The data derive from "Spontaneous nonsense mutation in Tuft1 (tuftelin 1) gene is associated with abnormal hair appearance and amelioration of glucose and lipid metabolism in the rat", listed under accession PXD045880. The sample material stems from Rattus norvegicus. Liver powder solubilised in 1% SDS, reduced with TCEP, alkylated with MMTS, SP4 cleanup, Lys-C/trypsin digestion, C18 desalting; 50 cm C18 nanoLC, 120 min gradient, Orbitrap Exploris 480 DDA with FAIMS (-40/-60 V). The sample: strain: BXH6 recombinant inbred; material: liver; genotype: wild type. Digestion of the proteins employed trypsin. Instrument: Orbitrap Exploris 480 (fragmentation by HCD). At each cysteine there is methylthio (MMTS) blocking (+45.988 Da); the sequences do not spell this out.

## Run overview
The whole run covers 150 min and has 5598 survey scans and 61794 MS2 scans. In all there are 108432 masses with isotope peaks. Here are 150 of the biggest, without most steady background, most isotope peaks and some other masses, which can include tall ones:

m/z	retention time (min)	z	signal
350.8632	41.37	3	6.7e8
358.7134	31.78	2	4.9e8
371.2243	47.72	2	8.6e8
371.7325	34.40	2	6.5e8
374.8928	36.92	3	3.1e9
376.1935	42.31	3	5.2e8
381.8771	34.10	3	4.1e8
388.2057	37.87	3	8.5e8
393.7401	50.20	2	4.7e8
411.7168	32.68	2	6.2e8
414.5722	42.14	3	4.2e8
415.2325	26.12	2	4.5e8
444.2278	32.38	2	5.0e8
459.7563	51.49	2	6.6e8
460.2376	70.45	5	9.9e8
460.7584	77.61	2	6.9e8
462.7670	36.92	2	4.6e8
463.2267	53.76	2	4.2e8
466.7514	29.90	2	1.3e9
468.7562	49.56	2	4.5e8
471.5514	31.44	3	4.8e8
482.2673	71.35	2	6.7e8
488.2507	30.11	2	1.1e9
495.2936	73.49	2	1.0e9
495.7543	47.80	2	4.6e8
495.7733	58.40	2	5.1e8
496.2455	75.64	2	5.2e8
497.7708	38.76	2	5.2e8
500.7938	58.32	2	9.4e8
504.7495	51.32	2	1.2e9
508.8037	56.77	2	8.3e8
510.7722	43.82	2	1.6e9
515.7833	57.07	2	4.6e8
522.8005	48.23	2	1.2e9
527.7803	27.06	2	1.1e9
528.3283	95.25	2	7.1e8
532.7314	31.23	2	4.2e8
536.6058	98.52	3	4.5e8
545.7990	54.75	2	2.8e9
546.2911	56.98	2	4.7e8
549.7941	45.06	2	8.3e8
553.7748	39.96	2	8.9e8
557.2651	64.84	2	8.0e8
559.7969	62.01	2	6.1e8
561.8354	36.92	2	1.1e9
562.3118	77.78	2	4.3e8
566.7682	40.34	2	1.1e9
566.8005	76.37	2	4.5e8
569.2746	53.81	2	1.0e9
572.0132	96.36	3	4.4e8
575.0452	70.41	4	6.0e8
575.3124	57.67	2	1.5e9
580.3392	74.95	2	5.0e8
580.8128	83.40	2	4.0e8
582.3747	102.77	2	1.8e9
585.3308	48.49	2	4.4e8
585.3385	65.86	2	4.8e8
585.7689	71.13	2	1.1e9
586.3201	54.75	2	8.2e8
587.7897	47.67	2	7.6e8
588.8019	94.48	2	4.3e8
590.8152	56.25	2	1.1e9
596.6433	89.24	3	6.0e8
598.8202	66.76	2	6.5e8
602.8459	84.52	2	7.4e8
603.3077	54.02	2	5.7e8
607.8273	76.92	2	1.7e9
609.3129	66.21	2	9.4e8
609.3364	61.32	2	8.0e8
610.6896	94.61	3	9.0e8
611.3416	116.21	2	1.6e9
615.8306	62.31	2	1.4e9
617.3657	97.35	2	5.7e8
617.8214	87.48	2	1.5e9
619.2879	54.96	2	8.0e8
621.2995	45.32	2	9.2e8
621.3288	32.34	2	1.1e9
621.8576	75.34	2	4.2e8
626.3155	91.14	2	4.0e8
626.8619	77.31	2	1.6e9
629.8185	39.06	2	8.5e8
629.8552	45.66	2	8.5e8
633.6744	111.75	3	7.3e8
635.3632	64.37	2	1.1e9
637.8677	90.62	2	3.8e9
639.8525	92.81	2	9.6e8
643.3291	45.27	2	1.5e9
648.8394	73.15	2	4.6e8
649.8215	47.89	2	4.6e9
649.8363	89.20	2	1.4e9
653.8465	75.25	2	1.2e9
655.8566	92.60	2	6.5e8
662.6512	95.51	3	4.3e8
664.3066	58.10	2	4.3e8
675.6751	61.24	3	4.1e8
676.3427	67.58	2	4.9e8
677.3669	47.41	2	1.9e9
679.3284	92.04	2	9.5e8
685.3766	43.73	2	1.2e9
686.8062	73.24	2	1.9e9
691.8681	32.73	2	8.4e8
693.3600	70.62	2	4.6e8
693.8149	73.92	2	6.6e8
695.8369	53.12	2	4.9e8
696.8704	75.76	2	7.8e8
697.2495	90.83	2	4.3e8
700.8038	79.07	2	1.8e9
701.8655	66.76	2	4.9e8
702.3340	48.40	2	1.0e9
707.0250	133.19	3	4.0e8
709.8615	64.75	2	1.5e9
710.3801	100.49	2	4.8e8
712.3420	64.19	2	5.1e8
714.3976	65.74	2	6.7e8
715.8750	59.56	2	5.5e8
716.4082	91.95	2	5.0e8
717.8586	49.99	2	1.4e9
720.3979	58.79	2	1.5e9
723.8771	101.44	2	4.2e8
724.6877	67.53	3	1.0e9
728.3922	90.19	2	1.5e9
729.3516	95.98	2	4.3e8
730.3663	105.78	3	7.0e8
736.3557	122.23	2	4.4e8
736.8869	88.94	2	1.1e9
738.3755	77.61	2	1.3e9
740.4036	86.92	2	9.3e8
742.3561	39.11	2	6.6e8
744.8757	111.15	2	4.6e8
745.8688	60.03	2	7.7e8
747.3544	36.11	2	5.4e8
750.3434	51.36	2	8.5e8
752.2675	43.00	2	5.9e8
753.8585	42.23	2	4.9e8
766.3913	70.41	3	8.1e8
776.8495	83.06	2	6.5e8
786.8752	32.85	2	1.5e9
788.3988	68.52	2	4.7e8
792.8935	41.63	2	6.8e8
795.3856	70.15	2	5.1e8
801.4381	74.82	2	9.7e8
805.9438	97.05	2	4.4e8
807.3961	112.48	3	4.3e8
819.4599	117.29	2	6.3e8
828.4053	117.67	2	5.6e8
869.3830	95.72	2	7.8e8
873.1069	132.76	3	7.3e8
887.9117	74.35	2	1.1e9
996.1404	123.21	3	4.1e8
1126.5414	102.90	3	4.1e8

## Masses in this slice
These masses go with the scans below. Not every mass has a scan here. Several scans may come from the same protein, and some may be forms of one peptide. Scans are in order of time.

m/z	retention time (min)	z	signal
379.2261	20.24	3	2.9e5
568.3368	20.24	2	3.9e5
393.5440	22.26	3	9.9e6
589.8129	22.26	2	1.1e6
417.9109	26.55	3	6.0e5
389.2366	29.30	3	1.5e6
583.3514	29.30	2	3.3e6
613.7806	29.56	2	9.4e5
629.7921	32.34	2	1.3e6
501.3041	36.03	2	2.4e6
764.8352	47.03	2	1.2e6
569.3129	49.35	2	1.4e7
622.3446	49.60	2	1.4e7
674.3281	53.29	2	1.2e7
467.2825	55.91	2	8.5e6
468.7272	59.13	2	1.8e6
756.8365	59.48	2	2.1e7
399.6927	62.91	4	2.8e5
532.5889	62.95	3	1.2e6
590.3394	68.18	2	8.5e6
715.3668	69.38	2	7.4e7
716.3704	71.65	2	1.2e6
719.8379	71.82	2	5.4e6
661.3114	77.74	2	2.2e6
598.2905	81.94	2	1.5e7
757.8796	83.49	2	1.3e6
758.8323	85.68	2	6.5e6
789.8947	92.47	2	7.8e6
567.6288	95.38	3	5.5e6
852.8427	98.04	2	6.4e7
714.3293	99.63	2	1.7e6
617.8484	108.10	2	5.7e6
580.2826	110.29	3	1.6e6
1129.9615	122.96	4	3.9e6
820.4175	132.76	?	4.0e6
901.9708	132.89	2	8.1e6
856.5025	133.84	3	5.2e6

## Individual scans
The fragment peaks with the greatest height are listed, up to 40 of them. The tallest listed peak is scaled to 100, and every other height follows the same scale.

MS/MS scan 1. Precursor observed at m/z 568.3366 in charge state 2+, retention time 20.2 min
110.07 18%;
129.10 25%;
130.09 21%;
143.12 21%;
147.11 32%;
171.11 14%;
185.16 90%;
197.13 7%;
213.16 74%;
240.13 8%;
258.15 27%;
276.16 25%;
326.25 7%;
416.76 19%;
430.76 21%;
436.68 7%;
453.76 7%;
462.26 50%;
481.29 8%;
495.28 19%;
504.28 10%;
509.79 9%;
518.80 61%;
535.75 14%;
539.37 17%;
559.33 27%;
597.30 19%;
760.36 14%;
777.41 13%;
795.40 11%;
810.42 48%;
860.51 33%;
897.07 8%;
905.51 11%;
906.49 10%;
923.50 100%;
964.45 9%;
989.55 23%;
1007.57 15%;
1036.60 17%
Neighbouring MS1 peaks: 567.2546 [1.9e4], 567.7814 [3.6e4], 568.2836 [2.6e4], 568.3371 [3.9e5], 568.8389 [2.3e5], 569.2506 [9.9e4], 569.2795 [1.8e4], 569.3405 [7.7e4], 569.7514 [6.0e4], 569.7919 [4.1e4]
Possible identities:
* VLLGRPSHEK | 0.99
Annotation: 110.07 is imm(H) | 129.10 is y1-H2O | 130.09 is y1-NH3 | 143.12 is internal LG-CO | 147.11 is y1 | 171.11 is internal LG | 185.16 is a2 | 213.16 is b2 | 258.15 is y2-H2O | 276.16 is y2 | 326.25 is b3 | 430.76 is b8++ | 462.26 is y8++ | 495.28 is b9++ | 509.79 is y9-H2O++ | 518.80 is y9++ | 539.37 is b5 | 559.33 is precursor-H2O++ | 597.30 is y5 | 810.42 is y7 | 860.51 is b8 | 905.51 is y8-H2O | 906.49 is y8-NH3 | 923.50 is y8 | 989.55 is b9 | 1036.60 is y9

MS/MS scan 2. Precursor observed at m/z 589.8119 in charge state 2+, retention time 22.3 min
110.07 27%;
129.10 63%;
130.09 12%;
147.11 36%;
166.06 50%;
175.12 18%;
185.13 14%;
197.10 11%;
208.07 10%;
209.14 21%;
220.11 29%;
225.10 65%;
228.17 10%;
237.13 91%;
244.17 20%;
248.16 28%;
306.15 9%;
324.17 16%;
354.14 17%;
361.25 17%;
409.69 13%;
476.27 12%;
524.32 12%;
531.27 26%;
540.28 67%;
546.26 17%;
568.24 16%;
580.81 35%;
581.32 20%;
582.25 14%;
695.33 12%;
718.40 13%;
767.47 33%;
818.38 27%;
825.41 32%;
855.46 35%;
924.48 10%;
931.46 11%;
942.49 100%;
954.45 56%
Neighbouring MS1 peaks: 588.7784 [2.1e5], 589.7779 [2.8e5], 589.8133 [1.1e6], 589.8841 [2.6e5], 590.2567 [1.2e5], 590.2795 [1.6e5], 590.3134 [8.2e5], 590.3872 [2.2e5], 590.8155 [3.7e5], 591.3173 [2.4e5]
Possible identities:
* VHSHEIDLTK | 0.99
Annotation: 110.07 is imm(H) | 129.10 is y1-H2O | 130.09 is y1-NH3 | 147.11 is y1 | 197.10 is internal HS-CO | 209.14 is a2 | 225.10 is internal HS | 237.13 is b2 | 248.16 is y2 | 306.15 is b3-H2O | 324.17 is b3 | 354.14 is internal SHE | 361.25 is y3 | 409.69 is b7++ | 476.27 is y4 | 531.27 is y9-H2O++ | 540.28 is y9++ | 580.81 is precursor-H2O++ | 718.40 is y6 | 818.38 is b7 | 855.46 is y7 | 924.48 is y8-H2O | 931.46 is b8 | 942.49 is y8

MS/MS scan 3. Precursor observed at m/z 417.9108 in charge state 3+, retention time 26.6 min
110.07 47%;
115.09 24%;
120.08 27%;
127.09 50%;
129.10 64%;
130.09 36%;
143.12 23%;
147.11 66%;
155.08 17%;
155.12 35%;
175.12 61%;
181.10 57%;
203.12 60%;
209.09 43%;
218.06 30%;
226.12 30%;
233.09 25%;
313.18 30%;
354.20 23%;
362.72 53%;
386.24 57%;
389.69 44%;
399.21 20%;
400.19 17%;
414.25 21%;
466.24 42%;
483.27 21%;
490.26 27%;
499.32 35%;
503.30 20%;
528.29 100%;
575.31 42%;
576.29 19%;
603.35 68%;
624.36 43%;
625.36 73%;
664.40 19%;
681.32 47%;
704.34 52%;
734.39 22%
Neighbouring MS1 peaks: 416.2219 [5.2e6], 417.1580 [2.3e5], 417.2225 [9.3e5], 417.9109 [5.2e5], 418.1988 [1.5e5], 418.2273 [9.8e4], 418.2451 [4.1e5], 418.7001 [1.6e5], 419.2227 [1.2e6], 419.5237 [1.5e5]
Possible identities:
* RVTGNPQLPAAK | 0.99
Annotation: 120.08 is b2-NH3++ | 129.10 is y1-H2O | 130.09 is y1-NH3 | 147.11 is y1 | 313.18 is b6++ | 354.20 is y7-NH3++ | 362.72 is y7++ | 386.24 is y4 | 414.25 is b4 | 490.26 is y10-NH3++ | 499.32 is y5 | 528.29 is b5

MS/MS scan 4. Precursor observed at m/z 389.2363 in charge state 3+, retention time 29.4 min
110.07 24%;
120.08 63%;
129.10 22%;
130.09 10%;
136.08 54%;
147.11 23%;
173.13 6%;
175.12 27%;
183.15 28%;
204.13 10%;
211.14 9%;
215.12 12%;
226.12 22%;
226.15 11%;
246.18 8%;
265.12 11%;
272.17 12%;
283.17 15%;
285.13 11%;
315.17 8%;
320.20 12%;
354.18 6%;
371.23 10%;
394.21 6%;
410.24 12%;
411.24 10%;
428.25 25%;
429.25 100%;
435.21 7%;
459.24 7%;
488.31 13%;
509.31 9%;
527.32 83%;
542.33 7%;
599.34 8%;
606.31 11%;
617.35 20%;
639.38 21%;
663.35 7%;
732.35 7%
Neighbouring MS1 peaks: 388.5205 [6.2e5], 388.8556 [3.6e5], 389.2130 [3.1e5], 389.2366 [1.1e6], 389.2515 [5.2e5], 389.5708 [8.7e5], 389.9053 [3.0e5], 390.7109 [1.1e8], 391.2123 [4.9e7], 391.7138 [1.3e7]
Possible identities:
* KPTTVPLPQGK | 0.99
Annotation: 129.10 is y1-H2O | 130.09 is y1-NH3 | 147.11 is y1 | 183.15 is internal PL-CO | 204.13 is y2 | 211.14 is internal PL | 215.12 is y4++ | 226.12 is internal PQ | 226.15 is b2 | 315.17 is y3-NH3 | 320.20 is y6++ | 410.24 is b4-H2O | 411.24 is y4-H2O | 428.25 is b4 | 429.25 is y4 | 509.31 is b5-H2O | 527.32 is b5 | 542.33 is y5 | 639.38 is y6

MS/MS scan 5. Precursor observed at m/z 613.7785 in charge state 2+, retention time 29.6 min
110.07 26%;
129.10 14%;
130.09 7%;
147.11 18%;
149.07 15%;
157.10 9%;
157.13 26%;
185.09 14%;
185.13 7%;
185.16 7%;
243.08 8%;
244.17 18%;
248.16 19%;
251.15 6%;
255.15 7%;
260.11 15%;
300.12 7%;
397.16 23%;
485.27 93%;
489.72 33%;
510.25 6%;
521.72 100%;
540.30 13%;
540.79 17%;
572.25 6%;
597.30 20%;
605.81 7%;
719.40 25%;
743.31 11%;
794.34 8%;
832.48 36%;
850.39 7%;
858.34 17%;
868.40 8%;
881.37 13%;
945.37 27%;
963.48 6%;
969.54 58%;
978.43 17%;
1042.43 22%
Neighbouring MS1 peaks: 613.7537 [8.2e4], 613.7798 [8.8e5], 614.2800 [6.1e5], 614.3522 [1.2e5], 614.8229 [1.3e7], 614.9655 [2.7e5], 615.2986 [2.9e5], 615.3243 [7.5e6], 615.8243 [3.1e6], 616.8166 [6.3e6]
Possible identities:
* AIPSDGNYSM(ox)R | 0.99
Annotation: 157.13 is a2 | 185.13 is b2 | 300.12 is internal PSD | 489.72 is y9-CH4SO++ | 521.72 is y9++ | 572.25 is y4 | 743.31 is y6 | 794.34 is y7-CH4SO | 858.34 is y7 | 881.37 is y8-CH4SO | 945.37 is y8 | 978.43 is y9-CH4SO | 1042.43 is y9

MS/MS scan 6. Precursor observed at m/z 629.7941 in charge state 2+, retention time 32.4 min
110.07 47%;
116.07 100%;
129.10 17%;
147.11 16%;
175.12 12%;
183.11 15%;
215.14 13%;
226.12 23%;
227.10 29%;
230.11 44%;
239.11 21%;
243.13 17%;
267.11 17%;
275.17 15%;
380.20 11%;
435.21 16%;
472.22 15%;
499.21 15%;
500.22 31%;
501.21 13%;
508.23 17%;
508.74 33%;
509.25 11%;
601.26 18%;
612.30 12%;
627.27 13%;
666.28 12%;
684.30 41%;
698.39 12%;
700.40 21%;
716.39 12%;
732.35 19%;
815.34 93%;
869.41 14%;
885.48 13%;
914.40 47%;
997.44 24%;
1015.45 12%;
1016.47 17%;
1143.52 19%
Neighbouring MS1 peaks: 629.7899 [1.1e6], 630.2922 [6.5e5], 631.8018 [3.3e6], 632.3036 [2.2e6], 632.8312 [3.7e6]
Possible identities:
* THSEATGMVTQP | 0.99
Annotation: 110.07 is imm(H) | 116.07 is y1 | 226.12 is y2-H2O | 227.10 is y2-NH3 | 230.11 is internal TQ | 239.11 is b2 | 508.23 is b10++ | 627.27 is b6 | 666.28 is b7-H2O | 684.30 is b7 | 815.34 is b8 | 914.40 is b9 | 997.44 is b10-H2O | 1015.45 is b10 | 1143.52 is b11

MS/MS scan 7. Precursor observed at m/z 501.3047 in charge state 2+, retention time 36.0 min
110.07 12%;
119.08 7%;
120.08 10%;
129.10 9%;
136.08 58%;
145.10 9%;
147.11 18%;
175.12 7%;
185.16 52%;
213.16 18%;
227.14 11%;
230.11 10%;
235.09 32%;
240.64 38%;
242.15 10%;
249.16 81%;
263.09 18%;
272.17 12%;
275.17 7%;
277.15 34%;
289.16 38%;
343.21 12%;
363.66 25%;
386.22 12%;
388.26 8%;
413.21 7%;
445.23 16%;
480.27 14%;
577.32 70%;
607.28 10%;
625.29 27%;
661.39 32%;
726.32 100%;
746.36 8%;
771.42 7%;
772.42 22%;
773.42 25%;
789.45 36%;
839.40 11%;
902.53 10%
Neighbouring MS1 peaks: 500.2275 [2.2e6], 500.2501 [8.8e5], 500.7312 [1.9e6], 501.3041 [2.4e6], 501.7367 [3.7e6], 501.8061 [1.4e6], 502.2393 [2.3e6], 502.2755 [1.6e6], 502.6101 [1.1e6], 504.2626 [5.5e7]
Possible identities:
* VLQSSVLQK | 0.99
Annotation: 129.10 is y1-H2O | 147.11 is y1 | 185.16 is a2 | 213.16 is b2 | 275.17 is y2 | 386.22 is y7-H2O++ | 388.26 is y3 | 661.39 is y6 | 772.42 is y7-NH3 | 789.45 is y7 | 902.53 is y8
Probably mixed in: YICPHAPR, charge 2, m/z 501.74; its peaks: 175.12 is y1 | 272.17 is y2 | 277.15 is b2 | 343.21 is y3 | 480.27 is y4 | 577.32 is y5 | 726.32 is y6 | 839.40 is y7

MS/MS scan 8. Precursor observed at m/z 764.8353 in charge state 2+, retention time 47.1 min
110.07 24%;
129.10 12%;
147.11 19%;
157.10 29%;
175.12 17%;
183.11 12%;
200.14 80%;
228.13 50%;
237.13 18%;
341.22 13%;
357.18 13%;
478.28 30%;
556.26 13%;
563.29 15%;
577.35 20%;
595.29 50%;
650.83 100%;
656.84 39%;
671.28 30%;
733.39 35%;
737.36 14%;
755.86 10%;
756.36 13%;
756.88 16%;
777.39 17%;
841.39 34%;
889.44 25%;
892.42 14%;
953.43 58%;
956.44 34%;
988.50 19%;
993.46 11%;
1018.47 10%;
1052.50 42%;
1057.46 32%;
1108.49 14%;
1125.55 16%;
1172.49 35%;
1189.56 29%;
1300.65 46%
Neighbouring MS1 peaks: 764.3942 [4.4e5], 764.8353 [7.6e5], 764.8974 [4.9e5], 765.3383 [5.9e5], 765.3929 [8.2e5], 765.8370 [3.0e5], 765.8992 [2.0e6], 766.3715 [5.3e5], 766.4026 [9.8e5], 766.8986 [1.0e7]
Possible identities:
* VGAEDTDGIDM(ox)AYR | 0.99
Annotation: 129.10 is a2 | 157.10 is b2 | 175.12 is y1 | 200.14 is a3 | 228.13 is b3 | 357.18 is b4 | 556.26 is y4 | 671.28 is y5 | 777.39 is y7-CH4SO | 841.39 is y7 | 892.42 is y8-CH4SO | 993.46 is y9-CH4SO | 1057.46 is y9 | 1108.49 is y10-CH4SO | 1172.49 is y10
Probably mixed in: NLLHVTDTGVGM(ox)TR, charge 2, m/z 765.39; its peaks: 341.22 is b3 | 478.28 is b4 | 577.35 is b5 | 737.36 is y7 | 953.43 is y9 | 1052.50 is y10 | 1189.56 is y11

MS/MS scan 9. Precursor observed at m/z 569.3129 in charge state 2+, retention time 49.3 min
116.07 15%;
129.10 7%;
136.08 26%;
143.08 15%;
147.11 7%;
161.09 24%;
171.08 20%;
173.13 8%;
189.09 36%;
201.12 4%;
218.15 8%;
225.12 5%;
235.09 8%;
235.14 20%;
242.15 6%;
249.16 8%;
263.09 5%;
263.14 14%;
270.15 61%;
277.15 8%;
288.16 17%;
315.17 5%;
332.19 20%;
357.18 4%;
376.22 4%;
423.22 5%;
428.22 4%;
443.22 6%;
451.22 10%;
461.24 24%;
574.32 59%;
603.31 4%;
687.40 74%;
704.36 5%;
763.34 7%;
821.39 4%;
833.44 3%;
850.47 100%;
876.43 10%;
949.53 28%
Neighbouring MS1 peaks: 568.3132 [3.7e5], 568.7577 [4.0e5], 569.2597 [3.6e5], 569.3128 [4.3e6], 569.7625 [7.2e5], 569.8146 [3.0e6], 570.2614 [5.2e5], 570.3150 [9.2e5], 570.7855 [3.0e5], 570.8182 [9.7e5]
Possible identities:
* STVYIIENAK | 0.99
Annotation: 129.10 is y1-H2O | 136.08 is imm(Y) | 147.11 is y1 | 161.09 is a2 | 171.08 is b2-H2O | 189.09 is b2 | 201.12 is y2-NH3 | 218.15 is y2 | 235.14 is internal VY-CO | 249.16 is internal YI-CO | 263.14 is internal VY | 270.15 is b3-H2O | 277.15 is internal YI | 288.16 is b3 | 315.17 is y3-NH3 | 332.19 is y3 | 357.18 is internal IEN | 376.22 is internal VYI | 423.22 is a4 | 428.22 is internal IENA | 443.22 is y4-H2O | 451.22 is b4 | 461.24 is y4 | 574.32 is y5 | 687.40 is y6 | 833.44 is y7-NH3 | 850.47 is y7 | 949.53 is y8

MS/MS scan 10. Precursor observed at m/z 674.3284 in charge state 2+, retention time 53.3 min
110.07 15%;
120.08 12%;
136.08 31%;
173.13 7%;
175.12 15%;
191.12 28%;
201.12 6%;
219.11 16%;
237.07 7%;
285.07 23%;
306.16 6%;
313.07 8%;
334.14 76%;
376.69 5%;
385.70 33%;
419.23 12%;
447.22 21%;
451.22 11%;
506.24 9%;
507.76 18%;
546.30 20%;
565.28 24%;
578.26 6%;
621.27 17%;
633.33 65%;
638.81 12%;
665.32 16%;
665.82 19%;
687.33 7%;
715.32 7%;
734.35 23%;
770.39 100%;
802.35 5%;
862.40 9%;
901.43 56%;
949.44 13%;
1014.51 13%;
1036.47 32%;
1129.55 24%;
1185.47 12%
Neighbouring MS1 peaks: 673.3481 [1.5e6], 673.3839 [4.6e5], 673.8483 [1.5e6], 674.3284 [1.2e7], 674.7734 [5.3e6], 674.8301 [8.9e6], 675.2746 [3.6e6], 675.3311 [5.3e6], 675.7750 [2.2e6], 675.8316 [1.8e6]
Possible identities:
* AFDLMHSGNSIR | 0.99
Annotation: 110.07 is imm(H) | 120.08 is imm(F) | 173.13 is internal SI-CO | 175.12 is y1 | 191.12 is a2 | 201.12 is internal SI | 219.11 is b2 | 334.14 is b3 | 376.69 is y7-H2O++ | 385.70 is y7++ | 419.23 is a4 | 447.22 is b4 | 451.22 is y8++ | 507.76 is y9++ | 546.30 is y5 | 565.28 is y10++ | 578.26 is b5 | 633.33 is y6 | 638.81 is y11++ | 665.32 is precursor-H2O++ | 665.82 is precursor-H2O++ 13C | 687.33 is a6 | 715.32 is b6 | 770.39 is y7 | 802.35 is b7 | 901.43 is y8 | 1014.51 is y9 | 1129.55 is y10
Probably mixed in: YCSSQIDAEMR, charge 2, m/z 674.77; its peaks: 306.16 is y2 | 313.07 is b2 | 506.24 is y4 | 621.27 is y5 | 734.35 is y6 | 949.44 is y8 | 1036.47 is y9 | 1185.47 is y10

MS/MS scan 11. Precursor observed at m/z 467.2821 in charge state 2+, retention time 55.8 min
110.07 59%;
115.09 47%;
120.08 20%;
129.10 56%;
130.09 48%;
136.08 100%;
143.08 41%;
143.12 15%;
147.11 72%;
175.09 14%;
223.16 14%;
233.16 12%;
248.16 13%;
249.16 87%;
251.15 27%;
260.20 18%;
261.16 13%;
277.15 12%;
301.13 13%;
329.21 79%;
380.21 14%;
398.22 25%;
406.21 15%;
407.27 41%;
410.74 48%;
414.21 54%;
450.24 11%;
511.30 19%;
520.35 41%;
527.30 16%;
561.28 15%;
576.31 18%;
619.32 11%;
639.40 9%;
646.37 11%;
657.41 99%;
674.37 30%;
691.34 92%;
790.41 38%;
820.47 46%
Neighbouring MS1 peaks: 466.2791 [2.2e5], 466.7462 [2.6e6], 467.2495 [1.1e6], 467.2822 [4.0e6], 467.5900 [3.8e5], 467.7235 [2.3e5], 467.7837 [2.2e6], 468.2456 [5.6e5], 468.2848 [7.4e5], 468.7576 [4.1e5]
Possible identities:
* LYHLFLK | 0.99
Annotation: 110.07 is imm(H) | 120.08 is imm(F) | 129.10 is y1-H2O | 130.09 is y1-NH3 | 136.08 is imm(Y) | 147.11 is y1 | 223.16 is internal HL-CO | 233.16 is internal LF-CO | 249.16 is a2 | 251.15 is internal HL | 260.20 is y2 | 261.16 is internal LF | 277.15 is b2 | 329.21 is y5++ | 398.22 is internal HLF | 407.27 is y3 | 410.74 is y6++ | 414.21 is b3 | 511.30 is internal HLFL | 520.35 is y4 | 527.30 is b4 | 561.28 is internal YHLF | 646.37 is a5 | 657.41 is y5 | 674.37 is b5 | 820.47 is y6

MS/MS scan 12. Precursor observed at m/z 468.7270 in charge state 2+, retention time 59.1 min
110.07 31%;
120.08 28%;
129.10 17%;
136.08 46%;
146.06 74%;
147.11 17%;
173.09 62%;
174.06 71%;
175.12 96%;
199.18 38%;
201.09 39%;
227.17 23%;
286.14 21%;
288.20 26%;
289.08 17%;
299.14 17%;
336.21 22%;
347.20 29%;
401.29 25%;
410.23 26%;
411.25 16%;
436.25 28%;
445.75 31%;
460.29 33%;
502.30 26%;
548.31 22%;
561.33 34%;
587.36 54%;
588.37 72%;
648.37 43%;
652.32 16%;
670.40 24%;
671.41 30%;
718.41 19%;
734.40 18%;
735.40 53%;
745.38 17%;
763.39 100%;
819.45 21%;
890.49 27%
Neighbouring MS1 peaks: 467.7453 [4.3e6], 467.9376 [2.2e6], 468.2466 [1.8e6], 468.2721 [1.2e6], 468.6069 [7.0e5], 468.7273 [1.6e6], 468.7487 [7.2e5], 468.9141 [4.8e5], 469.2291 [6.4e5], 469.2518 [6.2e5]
Possible identities:
* (ac)-MDSTLTAR | 0.99
Annotation: 146.06 is a1 | 174.06 is b1 | 175.12 is y1 | 289.08 is b2 | 347.20 is y3 | 561.33 is y5 | 648.37 is y6 | 745.38 is y7-H2O | 763.39 is y7
Probably mixed in: DGILLATGLHVHR, charge 3, m/z 467.94; its peaks: 286.14 is b3 | 411.25 is y3 | 548.31 is y4 | 718.41 is y6 | 819.45 is y7 | 890.49 is y8

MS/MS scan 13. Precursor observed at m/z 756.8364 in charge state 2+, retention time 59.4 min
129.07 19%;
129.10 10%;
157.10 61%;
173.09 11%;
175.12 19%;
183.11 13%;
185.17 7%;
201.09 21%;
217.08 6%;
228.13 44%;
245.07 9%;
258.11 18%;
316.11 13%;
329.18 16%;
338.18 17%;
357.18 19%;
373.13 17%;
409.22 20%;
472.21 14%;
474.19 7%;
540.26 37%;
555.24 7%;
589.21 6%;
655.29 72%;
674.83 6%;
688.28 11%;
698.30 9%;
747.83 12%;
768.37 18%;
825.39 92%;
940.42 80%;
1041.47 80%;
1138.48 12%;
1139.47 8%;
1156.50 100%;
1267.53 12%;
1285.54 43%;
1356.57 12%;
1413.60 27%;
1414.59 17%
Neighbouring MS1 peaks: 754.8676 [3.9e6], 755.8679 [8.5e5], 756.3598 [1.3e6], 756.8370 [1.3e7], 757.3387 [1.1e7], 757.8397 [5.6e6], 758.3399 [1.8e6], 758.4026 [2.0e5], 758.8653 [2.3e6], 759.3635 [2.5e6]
Relative to scan 8, this peptide measures about 16.00 Da lighter. Shared peaks include scan 8's b2, b3, b4 and y1. Moved by the same mass: that scan's y4 to 540.26, y5 to 655.29, y7 to 825.39, y9 to 1041.47, y10 to 1156.50.
Possible identities:
* VGAEDTDGIDMAYR | 0.99
Annotation: 129.07 is internal GA | 129.10 is a2 | 157.10 is b2 | 173.09 is internal AE-CO | 175.12 is y1 | 201.09 is internal AE | 217.08 is internal DT | 228.13 is b3 | 245.07 is internal ED | 258.11 is internal GAE | 316.11 is internal AED | 329.18 is a4 | 338.18 is y2 | 357.18 is b4 | 373.13 is internal GAED | 409.22 is y3 | 472.21 is b5 | 540.26 is y4 | 555.24 is b6-H2O | 655.29 is y5 | 688.28 is b7 | 698.30 is y13-H2O++ | 747.83 is precursor-H2O++ | 768.37 is y6 | 825.39 is y7 | 940.42 is y8 | 1041.47 is y9 | 1138.48 is y10-H2O | 1139.47 is y10-NH3 | 1156.50 is y10 | 1267.53 is y11-H2O | 1285.54 is y11 | 1356.57 is y12 | 1413.60 is y13

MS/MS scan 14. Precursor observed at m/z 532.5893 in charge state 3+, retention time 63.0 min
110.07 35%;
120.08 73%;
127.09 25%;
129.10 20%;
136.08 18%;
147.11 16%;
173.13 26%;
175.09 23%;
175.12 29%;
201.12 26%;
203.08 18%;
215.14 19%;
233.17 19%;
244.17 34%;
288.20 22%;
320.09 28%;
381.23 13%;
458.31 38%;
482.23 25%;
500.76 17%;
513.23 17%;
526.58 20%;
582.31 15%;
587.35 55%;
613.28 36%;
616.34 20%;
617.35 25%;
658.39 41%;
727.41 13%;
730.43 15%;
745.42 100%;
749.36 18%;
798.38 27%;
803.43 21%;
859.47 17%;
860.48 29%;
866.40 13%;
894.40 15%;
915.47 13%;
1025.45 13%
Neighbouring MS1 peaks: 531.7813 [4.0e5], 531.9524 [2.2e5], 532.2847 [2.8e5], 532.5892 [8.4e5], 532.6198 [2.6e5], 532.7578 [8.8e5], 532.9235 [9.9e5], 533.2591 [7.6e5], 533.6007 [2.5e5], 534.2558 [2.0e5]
Possible identities:
* QEISIMNCLHHPK | 0.99
Annotation: 110.07 is imm(H) | 129.10 is y1-H2O | 147.11 is y1 | 244.17 is y2 | 381.23 is y3 | 513.23 is y8++ | 526.58 is precursor-H2O+++ | 613.28 is y10++ | 798.38 is b7-H2O | 894.40 is y7 | 1025.45 is y8

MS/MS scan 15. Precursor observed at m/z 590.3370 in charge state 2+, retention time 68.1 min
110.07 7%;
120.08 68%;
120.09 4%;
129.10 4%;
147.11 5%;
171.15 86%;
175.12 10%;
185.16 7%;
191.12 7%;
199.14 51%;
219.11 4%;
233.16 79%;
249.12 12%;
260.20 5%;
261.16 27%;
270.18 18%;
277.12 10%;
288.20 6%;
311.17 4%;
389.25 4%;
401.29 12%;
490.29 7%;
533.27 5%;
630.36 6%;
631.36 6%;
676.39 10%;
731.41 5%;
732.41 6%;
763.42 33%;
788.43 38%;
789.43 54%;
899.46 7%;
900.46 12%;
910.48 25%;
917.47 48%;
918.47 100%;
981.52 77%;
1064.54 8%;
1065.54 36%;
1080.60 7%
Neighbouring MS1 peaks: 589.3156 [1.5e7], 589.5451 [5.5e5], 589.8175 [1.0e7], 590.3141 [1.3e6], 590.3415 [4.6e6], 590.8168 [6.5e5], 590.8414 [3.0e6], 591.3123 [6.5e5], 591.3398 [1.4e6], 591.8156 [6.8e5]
Possible identities:
* VVAFSSVTELK | 0.99
Annotation: 120.08 is imm(F) | 129.10 is y1-H2O | 147.11 is y1 | 171.15 is a2 | 191.12 is internal AF-CO | 199.14 is b2 | 219.11 is internal AF | 260.20 is y2 | 270.18 is b3 | 490.29 is y4 | 676.39 is y6 | 763.42 is y7 | 910.48 is y8 | 981.52 is y9 | 1080.60 is y10
Probably mixed in: IFEGTNDILR, charge 2, m/z 589.31; its peaks: 175.12 is y1 | 261.16 is b2 | 288.20 is y2 | 401.29 is y3 | 731.41 is y6 | 788.43 is y7 | 917.47 is y8 | 1064.54 is y9

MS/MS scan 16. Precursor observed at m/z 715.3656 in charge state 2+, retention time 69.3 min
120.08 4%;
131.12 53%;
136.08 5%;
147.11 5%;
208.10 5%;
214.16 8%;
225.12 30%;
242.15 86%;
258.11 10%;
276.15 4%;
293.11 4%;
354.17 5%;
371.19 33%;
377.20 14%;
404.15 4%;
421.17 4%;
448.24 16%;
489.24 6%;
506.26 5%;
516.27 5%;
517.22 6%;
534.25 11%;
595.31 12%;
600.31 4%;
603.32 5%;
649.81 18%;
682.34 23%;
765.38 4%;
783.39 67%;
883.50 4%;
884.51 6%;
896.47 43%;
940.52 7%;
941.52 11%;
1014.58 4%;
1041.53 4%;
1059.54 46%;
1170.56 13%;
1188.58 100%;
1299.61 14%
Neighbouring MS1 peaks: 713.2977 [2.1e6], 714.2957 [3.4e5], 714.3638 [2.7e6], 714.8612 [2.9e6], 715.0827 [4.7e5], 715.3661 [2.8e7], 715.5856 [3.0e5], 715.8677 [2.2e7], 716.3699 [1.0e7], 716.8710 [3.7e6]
Possible identities:
* LQEYITSFATEK | 0.99
Annotation: 120.08 is imm(F) | 136.08 is imm(Y) | 147.11 is y1 | 214.16 is a2 | 225.12 is b2-NH3 | 242.15 is b2 | 258.11 is internal QE | 276.15 is y2 | 293.11 is internal EY | 354.17 is b3-NH3 | 371.19 is b3 | 377.20 is y3 | 421.17 is internal QEY | 448.24 is y4 | 506.26 is a4 | 517.22 is b4-NH3 | 534.25 is b4 | 595.31 is y5 | 649.81 is y11-H2O++ | 682.34 is y6 | 765.38 is y7-H2O | 783.39 is y7 | 896.47 is y8 | 1041.53 is y9-H2O | 1059.54 is y9 | 1170.56 is y10-H2O | 1188.58 is y10 | 1299.61 is y11-NH3

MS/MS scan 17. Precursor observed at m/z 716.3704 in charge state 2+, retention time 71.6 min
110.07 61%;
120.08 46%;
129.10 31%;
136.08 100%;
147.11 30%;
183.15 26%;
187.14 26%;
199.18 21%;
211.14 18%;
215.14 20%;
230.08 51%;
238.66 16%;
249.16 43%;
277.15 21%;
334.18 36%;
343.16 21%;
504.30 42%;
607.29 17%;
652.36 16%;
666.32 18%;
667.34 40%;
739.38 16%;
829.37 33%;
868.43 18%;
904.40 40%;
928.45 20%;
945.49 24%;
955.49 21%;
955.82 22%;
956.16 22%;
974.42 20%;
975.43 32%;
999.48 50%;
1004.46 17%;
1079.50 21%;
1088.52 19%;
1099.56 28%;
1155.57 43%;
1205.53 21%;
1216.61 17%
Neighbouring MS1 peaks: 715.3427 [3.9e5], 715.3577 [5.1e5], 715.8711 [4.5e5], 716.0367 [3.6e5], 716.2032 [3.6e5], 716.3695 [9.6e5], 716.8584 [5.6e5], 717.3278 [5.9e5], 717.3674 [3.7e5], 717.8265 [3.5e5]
Possible identities:
* IYGVAVYTGMETK | 0.90
Annotation: 129.10 is y1-H2O | 136.08 is imm(Y) | 147.11 is y1 | 249.16 is a2 | 277.15 is b2 | 334.18 is b3 | 666.32 is y6 | 829.37 is y7 | 928.45 is y8 | 999.48 is y9 | 1155.57 is y11

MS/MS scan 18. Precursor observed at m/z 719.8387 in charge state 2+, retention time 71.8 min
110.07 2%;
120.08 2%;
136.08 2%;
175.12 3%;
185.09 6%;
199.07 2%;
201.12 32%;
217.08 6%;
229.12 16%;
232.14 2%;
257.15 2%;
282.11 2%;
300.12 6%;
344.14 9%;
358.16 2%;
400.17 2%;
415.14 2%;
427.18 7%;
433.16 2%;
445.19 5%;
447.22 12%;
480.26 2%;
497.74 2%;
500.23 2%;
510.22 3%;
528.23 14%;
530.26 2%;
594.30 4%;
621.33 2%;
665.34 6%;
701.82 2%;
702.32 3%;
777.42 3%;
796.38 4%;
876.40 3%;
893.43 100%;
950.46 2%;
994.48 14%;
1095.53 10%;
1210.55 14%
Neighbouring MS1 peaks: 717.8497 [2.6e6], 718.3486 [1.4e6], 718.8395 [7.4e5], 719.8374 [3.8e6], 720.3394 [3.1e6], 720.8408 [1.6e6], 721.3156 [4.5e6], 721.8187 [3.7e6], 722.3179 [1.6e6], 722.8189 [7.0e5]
Possible identities:
* DIDTTPMANTFGR | 0.99
Annotation: 120.08 is imm(F) | 175.12 is y1 | 199.07 is internal DT-H2O | 201.12 is a2 | 217.08 is internal DT | 229.12 is b2 | 232.14 is y2 | 344.14 is b3 | 427.18 is b4-H2O | 445.19 is b4 | 447.22 is y8++ | 480.26 is y4 | 497.74 is y9++ | 528.23 is b5-H2O | 594.30 is y5 | 665.34 is y6 | 796.38 is y7 | 876.40 is y8-NH3 | 893.43 is y8 | 994.48 is y9 | 1095.53 is y10 | 1210.55 is y11

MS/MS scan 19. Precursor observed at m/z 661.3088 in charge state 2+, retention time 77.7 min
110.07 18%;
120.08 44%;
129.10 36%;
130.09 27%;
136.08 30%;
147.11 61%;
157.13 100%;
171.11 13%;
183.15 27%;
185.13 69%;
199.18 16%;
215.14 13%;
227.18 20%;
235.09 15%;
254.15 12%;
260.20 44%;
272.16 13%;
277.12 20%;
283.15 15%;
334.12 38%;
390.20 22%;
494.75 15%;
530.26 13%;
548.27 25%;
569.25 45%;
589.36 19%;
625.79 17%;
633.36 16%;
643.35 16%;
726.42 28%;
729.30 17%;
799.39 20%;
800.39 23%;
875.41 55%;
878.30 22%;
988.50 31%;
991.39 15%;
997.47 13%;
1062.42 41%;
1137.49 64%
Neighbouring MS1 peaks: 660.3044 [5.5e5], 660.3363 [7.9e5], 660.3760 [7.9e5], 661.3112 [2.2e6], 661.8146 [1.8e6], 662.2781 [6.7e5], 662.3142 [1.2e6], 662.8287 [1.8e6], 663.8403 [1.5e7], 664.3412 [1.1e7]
Possible identities:
* ALCLCHTVEIK | 0.99
Annotation: 110.07 is imm(H) | 129.10 is y1-H2O | 130.09 is y1-NH3 | 147.11 is y1 | 157.13 is a2 | 185.13 is b2 | 260.20 is y2 | 334.12 is b3 | 494.75 is y8++ | 569.25 is y9++ | 589.36 is y5 | 625.79 is y10++ | 726.42 is y6 | 875.41 is y7 | 988.50 is y8 | 1062.42 is b9 | 1137.49 is y9

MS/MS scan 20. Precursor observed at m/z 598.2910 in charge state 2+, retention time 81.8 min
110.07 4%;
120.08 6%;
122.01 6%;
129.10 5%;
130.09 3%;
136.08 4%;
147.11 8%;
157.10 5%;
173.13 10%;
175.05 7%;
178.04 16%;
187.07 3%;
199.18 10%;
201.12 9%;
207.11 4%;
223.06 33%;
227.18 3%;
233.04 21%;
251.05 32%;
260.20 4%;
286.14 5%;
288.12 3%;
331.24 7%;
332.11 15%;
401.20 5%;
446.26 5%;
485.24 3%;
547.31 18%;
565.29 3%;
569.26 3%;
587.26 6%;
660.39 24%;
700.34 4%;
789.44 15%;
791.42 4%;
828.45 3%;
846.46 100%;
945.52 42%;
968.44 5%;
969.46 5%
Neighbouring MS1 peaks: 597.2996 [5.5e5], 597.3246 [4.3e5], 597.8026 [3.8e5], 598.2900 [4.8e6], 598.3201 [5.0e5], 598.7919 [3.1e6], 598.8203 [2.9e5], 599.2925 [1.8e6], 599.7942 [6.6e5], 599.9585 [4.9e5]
Possible identities:
* CTVGEITDALK | 0.99
Annotation: 122.01 is a1 | 129.10 is y1-H2O | 130.09 is y1-NH3 | 147.11 is y1 | 157.10 is internal VG | 173.13 is internal TV-CO | 187.07 is internal GE | 201.12 is internal TV | 223.06 is a2 | 233.04 is b2-H2O | 251.05 is b2 | 260.20 is y2 | 286.14 is internal VGE | 288.12 is internal TDA | 331.24 is y3 | 332.11 is b3-H2O | 401.20 is internal GEIT | 446.26 is y4 | 547.31 is y5 | 660.39 is y6 | 789.44 is y7 | 828.45 is y8-H2O | 846.46 is y8 | 945.52 is y9

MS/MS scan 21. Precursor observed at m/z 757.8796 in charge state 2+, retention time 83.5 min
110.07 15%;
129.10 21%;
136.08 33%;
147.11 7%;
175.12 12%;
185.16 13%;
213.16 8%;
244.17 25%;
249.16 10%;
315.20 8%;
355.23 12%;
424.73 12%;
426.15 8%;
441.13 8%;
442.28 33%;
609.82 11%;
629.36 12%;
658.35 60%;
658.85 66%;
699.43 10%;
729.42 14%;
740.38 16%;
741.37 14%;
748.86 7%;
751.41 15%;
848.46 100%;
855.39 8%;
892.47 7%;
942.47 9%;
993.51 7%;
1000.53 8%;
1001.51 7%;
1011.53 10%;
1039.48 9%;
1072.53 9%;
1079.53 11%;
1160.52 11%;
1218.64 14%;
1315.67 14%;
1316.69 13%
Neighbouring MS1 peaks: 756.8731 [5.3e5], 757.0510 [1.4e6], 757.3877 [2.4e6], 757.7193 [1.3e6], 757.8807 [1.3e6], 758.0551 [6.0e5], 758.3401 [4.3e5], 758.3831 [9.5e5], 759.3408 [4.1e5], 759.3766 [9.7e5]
Possible identities:
* LLQCYPPPDPAVR | 0.99
Annotation: 136.08 is imm(Y) | 175.12 is y1 | 355.23 is b3 | 424.73 is y8++ | 441.13 is internal QCY | 442.28 is y4 | 751.41 is y7 | 848.46 is y8 | 993.51 is y9-H2O | 1011.53 is y9 | 1160.52 is y10

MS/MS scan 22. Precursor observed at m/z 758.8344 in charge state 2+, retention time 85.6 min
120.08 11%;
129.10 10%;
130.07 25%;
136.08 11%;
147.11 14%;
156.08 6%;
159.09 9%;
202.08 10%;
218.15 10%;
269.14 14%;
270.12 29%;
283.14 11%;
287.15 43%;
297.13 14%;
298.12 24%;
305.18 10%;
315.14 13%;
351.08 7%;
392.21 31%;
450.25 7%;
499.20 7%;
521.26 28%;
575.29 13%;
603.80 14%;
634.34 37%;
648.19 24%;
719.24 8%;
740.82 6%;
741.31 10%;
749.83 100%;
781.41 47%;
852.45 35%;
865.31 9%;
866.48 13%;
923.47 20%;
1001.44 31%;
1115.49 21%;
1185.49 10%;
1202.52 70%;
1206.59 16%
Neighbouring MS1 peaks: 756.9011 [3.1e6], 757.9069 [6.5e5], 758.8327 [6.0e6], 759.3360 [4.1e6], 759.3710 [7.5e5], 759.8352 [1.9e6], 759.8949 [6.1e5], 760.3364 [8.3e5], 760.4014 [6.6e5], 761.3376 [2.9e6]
Possible identities:
* QWSNCAFLESSAK | 0.99
Annotation: 120.08 is imm(F) | 129.10 is y1-H2O | 147.11 is y1 | 159.09 is imm(W) | 202.08 is internal SN | 218.15 is y2 | 287.15 is a2 | 297.13 is b2-H2O | 298.12 is b2-NH3 | 305.18 is y3 | 315.14 is b2 | 351.08 is internal SNC | 392.21 is y4 | 499.20 is b4-NH3 | 521.26 is y5 | 634.34 is y6 | 648.19 is b5-NH3 | 719.24 is b6-NH3 | 749.83 is precursor-H2O++ | 781.41 is y7 | 852.45 is y8 | 865.31 is b7-H2O | 1001.44 is y9 | 1115.49 is y10 | 1185.49 is y11-NH3 | 1202.52 is y11

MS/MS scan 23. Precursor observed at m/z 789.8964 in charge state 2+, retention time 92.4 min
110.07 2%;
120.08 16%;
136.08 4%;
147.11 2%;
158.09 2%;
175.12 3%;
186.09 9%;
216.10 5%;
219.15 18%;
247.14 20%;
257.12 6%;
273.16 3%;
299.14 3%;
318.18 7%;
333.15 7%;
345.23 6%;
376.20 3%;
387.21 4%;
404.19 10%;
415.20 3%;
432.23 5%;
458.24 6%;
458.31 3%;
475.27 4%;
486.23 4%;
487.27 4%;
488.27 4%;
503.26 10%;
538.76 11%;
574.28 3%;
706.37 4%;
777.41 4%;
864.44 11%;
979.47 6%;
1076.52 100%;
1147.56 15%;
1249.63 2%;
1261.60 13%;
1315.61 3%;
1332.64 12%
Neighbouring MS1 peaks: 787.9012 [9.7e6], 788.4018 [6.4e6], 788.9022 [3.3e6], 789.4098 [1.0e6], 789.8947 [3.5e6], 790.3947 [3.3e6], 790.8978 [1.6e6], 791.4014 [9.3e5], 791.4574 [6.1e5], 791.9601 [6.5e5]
Possible identities:
* VFANAPDSACVIGLR | 0.99
Annotation: 120.08 is imm(F) | 158.09 is y1-NH3 | 175.12 is y1 | 186.09 is internal AN | 219.15 is a2 | 247.14 is b2 | 257.12 is internal ANA | 318.18 is b3 | 333.15 is internal FAN | 345.23 is y3 | 404.19 is internal FANA | 415.20 is b4-NH3 | 432.23 is b4 | 458.31 is y4 | 475.27 is a5 | 486.23 is b5-NH3 | 503.26 is b5 | 538.76 is y10++ | 574.28 is y11++ | 706.37 is y6 | 777.41 is y7 | 864.44 is y8 | 979.47 is y9 | 1076.52 is y10 | 1147.56 is y11 | 1261.60 is y12 | 1315.61 is y13-NH3 | 1332.64 is y13

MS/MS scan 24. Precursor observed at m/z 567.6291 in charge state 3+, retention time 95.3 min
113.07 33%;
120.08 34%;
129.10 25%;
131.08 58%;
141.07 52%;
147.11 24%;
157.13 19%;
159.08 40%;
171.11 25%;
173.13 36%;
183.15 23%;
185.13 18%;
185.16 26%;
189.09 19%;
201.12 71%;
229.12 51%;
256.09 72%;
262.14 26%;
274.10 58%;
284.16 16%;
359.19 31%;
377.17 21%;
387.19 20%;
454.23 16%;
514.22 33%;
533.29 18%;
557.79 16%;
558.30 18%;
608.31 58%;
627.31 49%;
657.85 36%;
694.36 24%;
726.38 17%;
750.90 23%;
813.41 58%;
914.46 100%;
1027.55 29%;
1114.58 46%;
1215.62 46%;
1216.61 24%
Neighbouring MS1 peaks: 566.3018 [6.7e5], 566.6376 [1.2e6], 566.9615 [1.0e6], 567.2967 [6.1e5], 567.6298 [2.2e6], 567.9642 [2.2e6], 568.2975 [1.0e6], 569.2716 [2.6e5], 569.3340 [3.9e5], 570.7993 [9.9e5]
Possible identities:
* GTDLVTSLTSVLHDDK | 0.99
Annotation: 129.10 is y1-H2O | 131.08 is a2 | 141.07 is b2-H2O | 147.11 is y1 | 159.08 is b2 | 173.13 is internal VT-CO | 189.09 is y3++ | 201.12 is internal VT | 229.12 is internal DL | 256.09 is b3-H2O | 262.14 is y2 | 274.10 is b3 | 359.19 is a4 | 377.17 is y3 | 387.19 is b4 | 557.79 is y10++ | 558.30 is y10++ 13C | 608.31 is y11++ | 627.31 is y5 | 657.85 is y12++ | 726.38 is y6 | 813.41 is y7 | 914.46 is y8 | 1027.55 is y9 | 1114.58 is y10 | 1215.62 is y11

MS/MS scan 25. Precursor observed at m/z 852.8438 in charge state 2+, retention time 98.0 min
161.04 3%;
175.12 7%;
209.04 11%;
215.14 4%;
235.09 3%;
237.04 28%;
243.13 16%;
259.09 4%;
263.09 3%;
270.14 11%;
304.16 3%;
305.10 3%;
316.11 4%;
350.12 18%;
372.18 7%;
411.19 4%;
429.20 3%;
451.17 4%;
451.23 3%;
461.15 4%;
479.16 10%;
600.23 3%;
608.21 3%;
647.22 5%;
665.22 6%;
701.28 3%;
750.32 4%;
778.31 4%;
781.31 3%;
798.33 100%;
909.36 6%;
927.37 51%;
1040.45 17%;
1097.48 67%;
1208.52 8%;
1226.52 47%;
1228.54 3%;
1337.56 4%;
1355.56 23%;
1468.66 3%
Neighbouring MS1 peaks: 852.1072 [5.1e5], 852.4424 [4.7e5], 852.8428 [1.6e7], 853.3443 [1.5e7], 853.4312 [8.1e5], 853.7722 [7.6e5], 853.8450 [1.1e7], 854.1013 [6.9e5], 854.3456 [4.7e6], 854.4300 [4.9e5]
Possible identities:
* SCLEEGLEPTCFER | 0.99
Annotation: 175.12 is y1 | 209.04 is a2 | 215.14 is internal LE-CO | 235.09 is internal CL-CO | 237.04 is b2 | 243.13 is internal LE | 259.09 is internal EE | 263.09 is internal CL | 304.16 is y2 | 316.11 is internal EEG | 350.12 is b3 | 372.18 is internal LEE | 429.20 is internal LEEG | 451.17 is a4 | 451.23 is y3 | 461.15 is b4-H2O | 479.16 is b4 | 600.23 is y4 | 608.21 is b5 | 647.22 is b6-H2O | 665.22 is b6 | 701.28 is y5 | 778.31 is b7 | 781.31 is y6-NH3 | 798.33 is y6 | 909.36 is y7-H2O | 927.37 is y7 | 1040.45 is y8 | 1097.48 is y9 | 1208.52 is y10-H2O | 1226.52 is y10 | 1355.56 is y11

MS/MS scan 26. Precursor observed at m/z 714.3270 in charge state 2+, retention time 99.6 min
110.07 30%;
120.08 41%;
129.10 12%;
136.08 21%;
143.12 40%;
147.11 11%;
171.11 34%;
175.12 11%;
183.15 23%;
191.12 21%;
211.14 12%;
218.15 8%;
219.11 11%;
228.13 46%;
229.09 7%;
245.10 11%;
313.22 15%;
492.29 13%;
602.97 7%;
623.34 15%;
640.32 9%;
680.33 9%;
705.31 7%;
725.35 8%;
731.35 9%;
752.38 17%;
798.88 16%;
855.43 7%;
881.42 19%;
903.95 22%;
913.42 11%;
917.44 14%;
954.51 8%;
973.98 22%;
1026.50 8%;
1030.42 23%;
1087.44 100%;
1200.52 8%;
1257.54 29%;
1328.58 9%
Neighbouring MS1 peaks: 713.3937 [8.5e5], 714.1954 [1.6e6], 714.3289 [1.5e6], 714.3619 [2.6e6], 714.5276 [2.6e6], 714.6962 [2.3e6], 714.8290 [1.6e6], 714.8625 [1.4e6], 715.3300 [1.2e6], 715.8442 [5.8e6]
Possible identities:
* VAGLGCEEMGFLR | 0.99
Annotation: 120.08 is imm(F) | 143.12 is a2 | 171.11 is b2 | 175.12 is y1 | 228.13 is b3 | 492.29 is y4 | 623.34 is y5 | 752.38 is y6 | 881.42 is y7 | 1030.42 is y8 | 1087.44 is y9 | 1200.52 is y10 | 1257.54 is y11 | 1328.58 is y12

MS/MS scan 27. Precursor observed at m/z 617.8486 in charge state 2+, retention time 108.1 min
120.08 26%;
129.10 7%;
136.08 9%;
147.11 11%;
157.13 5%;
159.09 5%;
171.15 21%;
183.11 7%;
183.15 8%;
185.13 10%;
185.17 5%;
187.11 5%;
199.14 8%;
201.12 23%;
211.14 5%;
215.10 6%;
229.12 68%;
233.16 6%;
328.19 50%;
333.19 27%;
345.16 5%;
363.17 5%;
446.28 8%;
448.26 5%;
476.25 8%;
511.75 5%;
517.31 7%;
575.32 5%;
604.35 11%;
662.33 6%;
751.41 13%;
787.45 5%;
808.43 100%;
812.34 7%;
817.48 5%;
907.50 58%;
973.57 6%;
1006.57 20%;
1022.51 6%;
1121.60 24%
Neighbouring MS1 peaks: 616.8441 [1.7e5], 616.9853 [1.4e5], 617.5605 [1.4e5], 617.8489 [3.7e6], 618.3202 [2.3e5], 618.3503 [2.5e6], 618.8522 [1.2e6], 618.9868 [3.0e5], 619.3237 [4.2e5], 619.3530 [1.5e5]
Possible identities:
* IDVVGFSALWK | 0.99
Annotation: 120.08 is imm(F) | 129.10 is y1-H2O | 147.11 is y1 | 157.13 is internal AL-CO | 159.09 is imm(W) | 171.15 is internal VV-CO | 185.13 is internal AL | 187.11 is internal DV-CO | 199.14 is internal VV | 201.12 is a2 | 215.10 is internal DV | 229.12 is b2 | 328.19 is b3 | 333.19 is y2 | 363.17 is internal GFSA | 446.28 is y3 | 517.31 is y4 | 604.35 is y5 | 751.41 is y6 | 808.43 is y7 | 907.50 is y8 | 1006.57 is y9 | 1121.60 is y10

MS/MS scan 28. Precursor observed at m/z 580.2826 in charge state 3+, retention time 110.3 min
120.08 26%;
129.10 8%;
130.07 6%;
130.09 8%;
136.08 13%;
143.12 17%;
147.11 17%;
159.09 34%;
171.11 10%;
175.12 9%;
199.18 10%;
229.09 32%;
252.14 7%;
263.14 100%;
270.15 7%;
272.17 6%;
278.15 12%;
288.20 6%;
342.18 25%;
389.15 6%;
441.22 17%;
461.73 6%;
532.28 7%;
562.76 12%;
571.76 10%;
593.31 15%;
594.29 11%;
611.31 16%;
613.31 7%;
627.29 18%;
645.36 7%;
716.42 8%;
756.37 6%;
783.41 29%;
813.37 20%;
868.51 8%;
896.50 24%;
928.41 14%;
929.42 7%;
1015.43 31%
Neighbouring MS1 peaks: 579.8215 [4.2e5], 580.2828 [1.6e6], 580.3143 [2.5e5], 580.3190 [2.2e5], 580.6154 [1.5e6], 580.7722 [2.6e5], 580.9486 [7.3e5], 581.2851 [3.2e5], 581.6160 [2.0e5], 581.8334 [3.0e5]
Possible identities:
* NNLPTAISDWWYMK | 0.99
Annotation: 129.10 is y1-H2O | 130.09 is y1-NH3 | 136.08 is imm(Y) | 147.11 is y1 | 159.09 is imm(W) | 229.09 is b2 | 252.14 is internal PTA-H2O | 270.15 is internal PTA | 278.15 is y2 | 342.18 is b3 | 389.15 is internal SDW | 441.22 is y3 | 593.31 is b6-H2O | 594.29 is b6-NH3 | 611.31 is b6 | 627.29 is y4 | 813.37 is y5 | 928.41 is y6 | 1015.43 is y7

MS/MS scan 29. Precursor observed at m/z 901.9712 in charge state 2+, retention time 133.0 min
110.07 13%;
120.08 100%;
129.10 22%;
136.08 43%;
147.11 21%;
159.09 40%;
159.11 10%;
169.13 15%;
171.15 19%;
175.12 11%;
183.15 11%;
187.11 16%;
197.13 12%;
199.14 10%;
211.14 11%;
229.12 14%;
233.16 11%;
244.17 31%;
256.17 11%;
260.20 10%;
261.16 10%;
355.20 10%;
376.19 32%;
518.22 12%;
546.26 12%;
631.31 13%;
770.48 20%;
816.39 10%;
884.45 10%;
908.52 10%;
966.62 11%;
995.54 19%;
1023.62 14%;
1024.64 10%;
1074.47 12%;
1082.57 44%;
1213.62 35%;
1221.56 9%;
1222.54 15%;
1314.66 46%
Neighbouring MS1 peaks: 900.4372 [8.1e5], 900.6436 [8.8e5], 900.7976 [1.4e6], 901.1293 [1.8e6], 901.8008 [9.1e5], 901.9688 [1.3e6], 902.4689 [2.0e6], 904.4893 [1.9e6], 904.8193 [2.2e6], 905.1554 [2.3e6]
Possible identities:
* LDFLTMSSTDLFTALK | 0.99
Annotation: 120.08 is imm(F) | 129.10 is y1-H2O | 147.11 is y1 | 229.12 is b2 | 233.16 is internal FL-CO | 260.20 is y2 | 261.16 is internal FL | 376.19 is b3 | 908.52 is y8 | 995.54 is y9 | 1082.57 is y10 | 1213.62 is y11 | 1314.66 is y12

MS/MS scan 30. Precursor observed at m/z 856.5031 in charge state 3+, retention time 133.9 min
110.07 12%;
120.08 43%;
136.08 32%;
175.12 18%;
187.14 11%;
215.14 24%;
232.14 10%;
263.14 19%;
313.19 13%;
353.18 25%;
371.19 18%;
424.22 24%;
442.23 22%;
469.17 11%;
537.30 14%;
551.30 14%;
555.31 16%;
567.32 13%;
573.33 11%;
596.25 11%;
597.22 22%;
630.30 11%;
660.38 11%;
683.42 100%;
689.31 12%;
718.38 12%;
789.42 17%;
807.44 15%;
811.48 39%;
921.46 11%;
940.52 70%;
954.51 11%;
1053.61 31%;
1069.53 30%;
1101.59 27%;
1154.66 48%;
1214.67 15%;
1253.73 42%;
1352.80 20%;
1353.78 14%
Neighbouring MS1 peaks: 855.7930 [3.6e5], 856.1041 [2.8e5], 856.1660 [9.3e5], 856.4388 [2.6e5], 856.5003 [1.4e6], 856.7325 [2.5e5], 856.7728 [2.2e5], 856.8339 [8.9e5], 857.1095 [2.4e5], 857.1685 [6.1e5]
Possible identities:
* ELQALYALQALVVTLEQPANLLR via the M+1 peak | 0.90
Annotation: 136.08 is imm(Y) | 175.12 is y1 | 215.14 is a2 | 313.19 is internal LQA | 353.18 is b3-H2O | 371.19 is b3 | 424.22 is b4-H2O | 442.23 is b4 | 537.30 is b5-H2O | 555.31 is b5 | 683.42 is y6 | 718.38 is b6 | 789.42 is b7 | 811.48 is y7 | 940.52 is y8 | 1053.61 is y9 | 1101.59 is b10 | 1154.66 is y10 | 1214.67 is b11 | 1253.73 is y11 | 1352.80 is y12

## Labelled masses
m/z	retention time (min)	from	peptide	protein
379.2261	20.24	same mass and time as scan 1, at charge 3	VLLGRPSHEK	Iyd
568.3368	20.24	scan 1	VLLGRPSHEK	Iyd
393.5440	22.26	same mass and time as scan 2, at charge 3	VHSHEIDLTK	Atp11c
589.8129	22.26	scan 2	VHSHEIDLTK	Atp11c
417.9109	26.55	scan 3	RVTGNPQLPAAK	Paox
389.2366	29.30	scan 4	KPTTVPLPQGK	Sec63
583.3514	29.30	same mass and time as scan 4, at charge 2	KPTTVPLPQGK	Sec63
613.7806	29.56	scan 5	AIPSDGNYSM(ox)R	Ddc
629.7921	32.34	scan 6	THSEATGMVTQP	Hpn
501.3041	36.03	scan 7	VLQSSVLQK	Mylk
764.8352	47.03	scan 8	VGAEDTDGIDM(ox)AYR	Aars1
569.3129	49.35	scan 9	STVYIIENAK	Atp11c
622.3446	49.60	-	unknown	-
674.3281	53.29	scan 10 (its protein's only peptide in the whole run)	AFDLMHSGNSIR	Adh5 (rests on one peptide)
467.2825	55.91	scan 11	LYHLFLK	Suclg2
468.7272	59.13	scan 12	(ac)-MDSTLTAR	Aars1
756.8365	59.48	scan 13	VGAEDTDGIDMAYR	Aars1
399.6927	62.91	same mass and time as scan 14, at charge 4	QEISIMNCLHHPK	Mylk
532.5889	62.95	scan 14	QEISIMNCLHHPK	Mylk
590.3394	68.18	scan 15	VVAFSSVTELK	Pfkl
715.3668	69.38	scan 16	LQEYITSFATEK	Fmo3
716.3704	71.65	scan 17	IYGVAVYTGMETK	Atp11c
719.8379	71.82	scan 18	DIDTTPMANTFGR	Cyp2c55
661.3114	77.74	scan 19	ALCLCHTVEIK	Atp11c
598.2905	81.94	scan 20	CTVGEITDALK	Mmut
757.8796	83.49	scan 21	LLQCYPPPDPAVR	Ap2a2
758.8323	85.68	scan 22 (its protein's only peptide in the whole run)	QWSNCAFLESSAK	Rap1b (rests on one peptide)
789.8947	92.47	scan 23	VFANAPDSACVIGLR	Pfkl
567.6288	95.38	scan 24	GTDLVTSLTSVLHDDK	Cyp2c55
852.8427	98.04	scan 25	SCLEEGLEPTCFER	Fmo3
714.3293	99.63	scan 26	VAGLGCEEMGFLR	Hpn
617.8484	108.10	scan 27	IDVVGFSALWK	Pef1
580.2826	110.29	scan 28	NNLPTAISDWWYMK	Fmo3
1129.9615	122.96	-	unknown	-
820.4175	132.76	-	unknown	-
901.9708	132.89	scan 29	LDFLTMSSTDLFTALK	Ugt2b34
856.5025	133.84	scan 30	ELQALYALQALVVTLEQPANLLR via the M+1 peak	-

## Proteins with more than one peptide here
- Scans 2, 9, 17 and 19: 4 peptides of Phospholipid-transporting ATPase (Atp11c, D3ZFC5). These scans cover residues 123-132, 257-269, 465-475 and 573-582 of its 1151 residues.
- Scans 6 and 26: 2 peptides of Serine protease hepsin (Hpn, Q05511). These scans cover residues 84-96 and 405-416 of its 416 residues.
- Scans 7 and 14: 2 peptides of Myosin light chain kinase, smooth muscle (Mylk, D3ZFU9). These scans cover residues 330-338 and 1551-1563 of its 1961 residues.
- Scans 8, 12 and 13: 2 peptides of Alanine--tRNA ligase, cytoplasmic (Aars1, P50475). These scans cover residues 1-8 and 283-296 of its 968 residues.
- Scans 15 and 23: 2 peptides of ATP-dependent 6-phosphofructokinase, liver type (Pfkl, P30835). These scans cover residues 699-713 and 716-726 of its 780 residues.
- Scans 16, 25 and 28: 3 peptides of Flavin-containing monooxygenase 3 (Fmo3, Q9EQ76). These scans cover residues 20-33, 87-98 and 245-258 of its 531 residues.
- Scans 18 and 24: 2 peptides of Cytochrome P450 2C55 (Cyp2c55, P33273). These scans cover residues 384-399 and 466-478 of its 490 residues.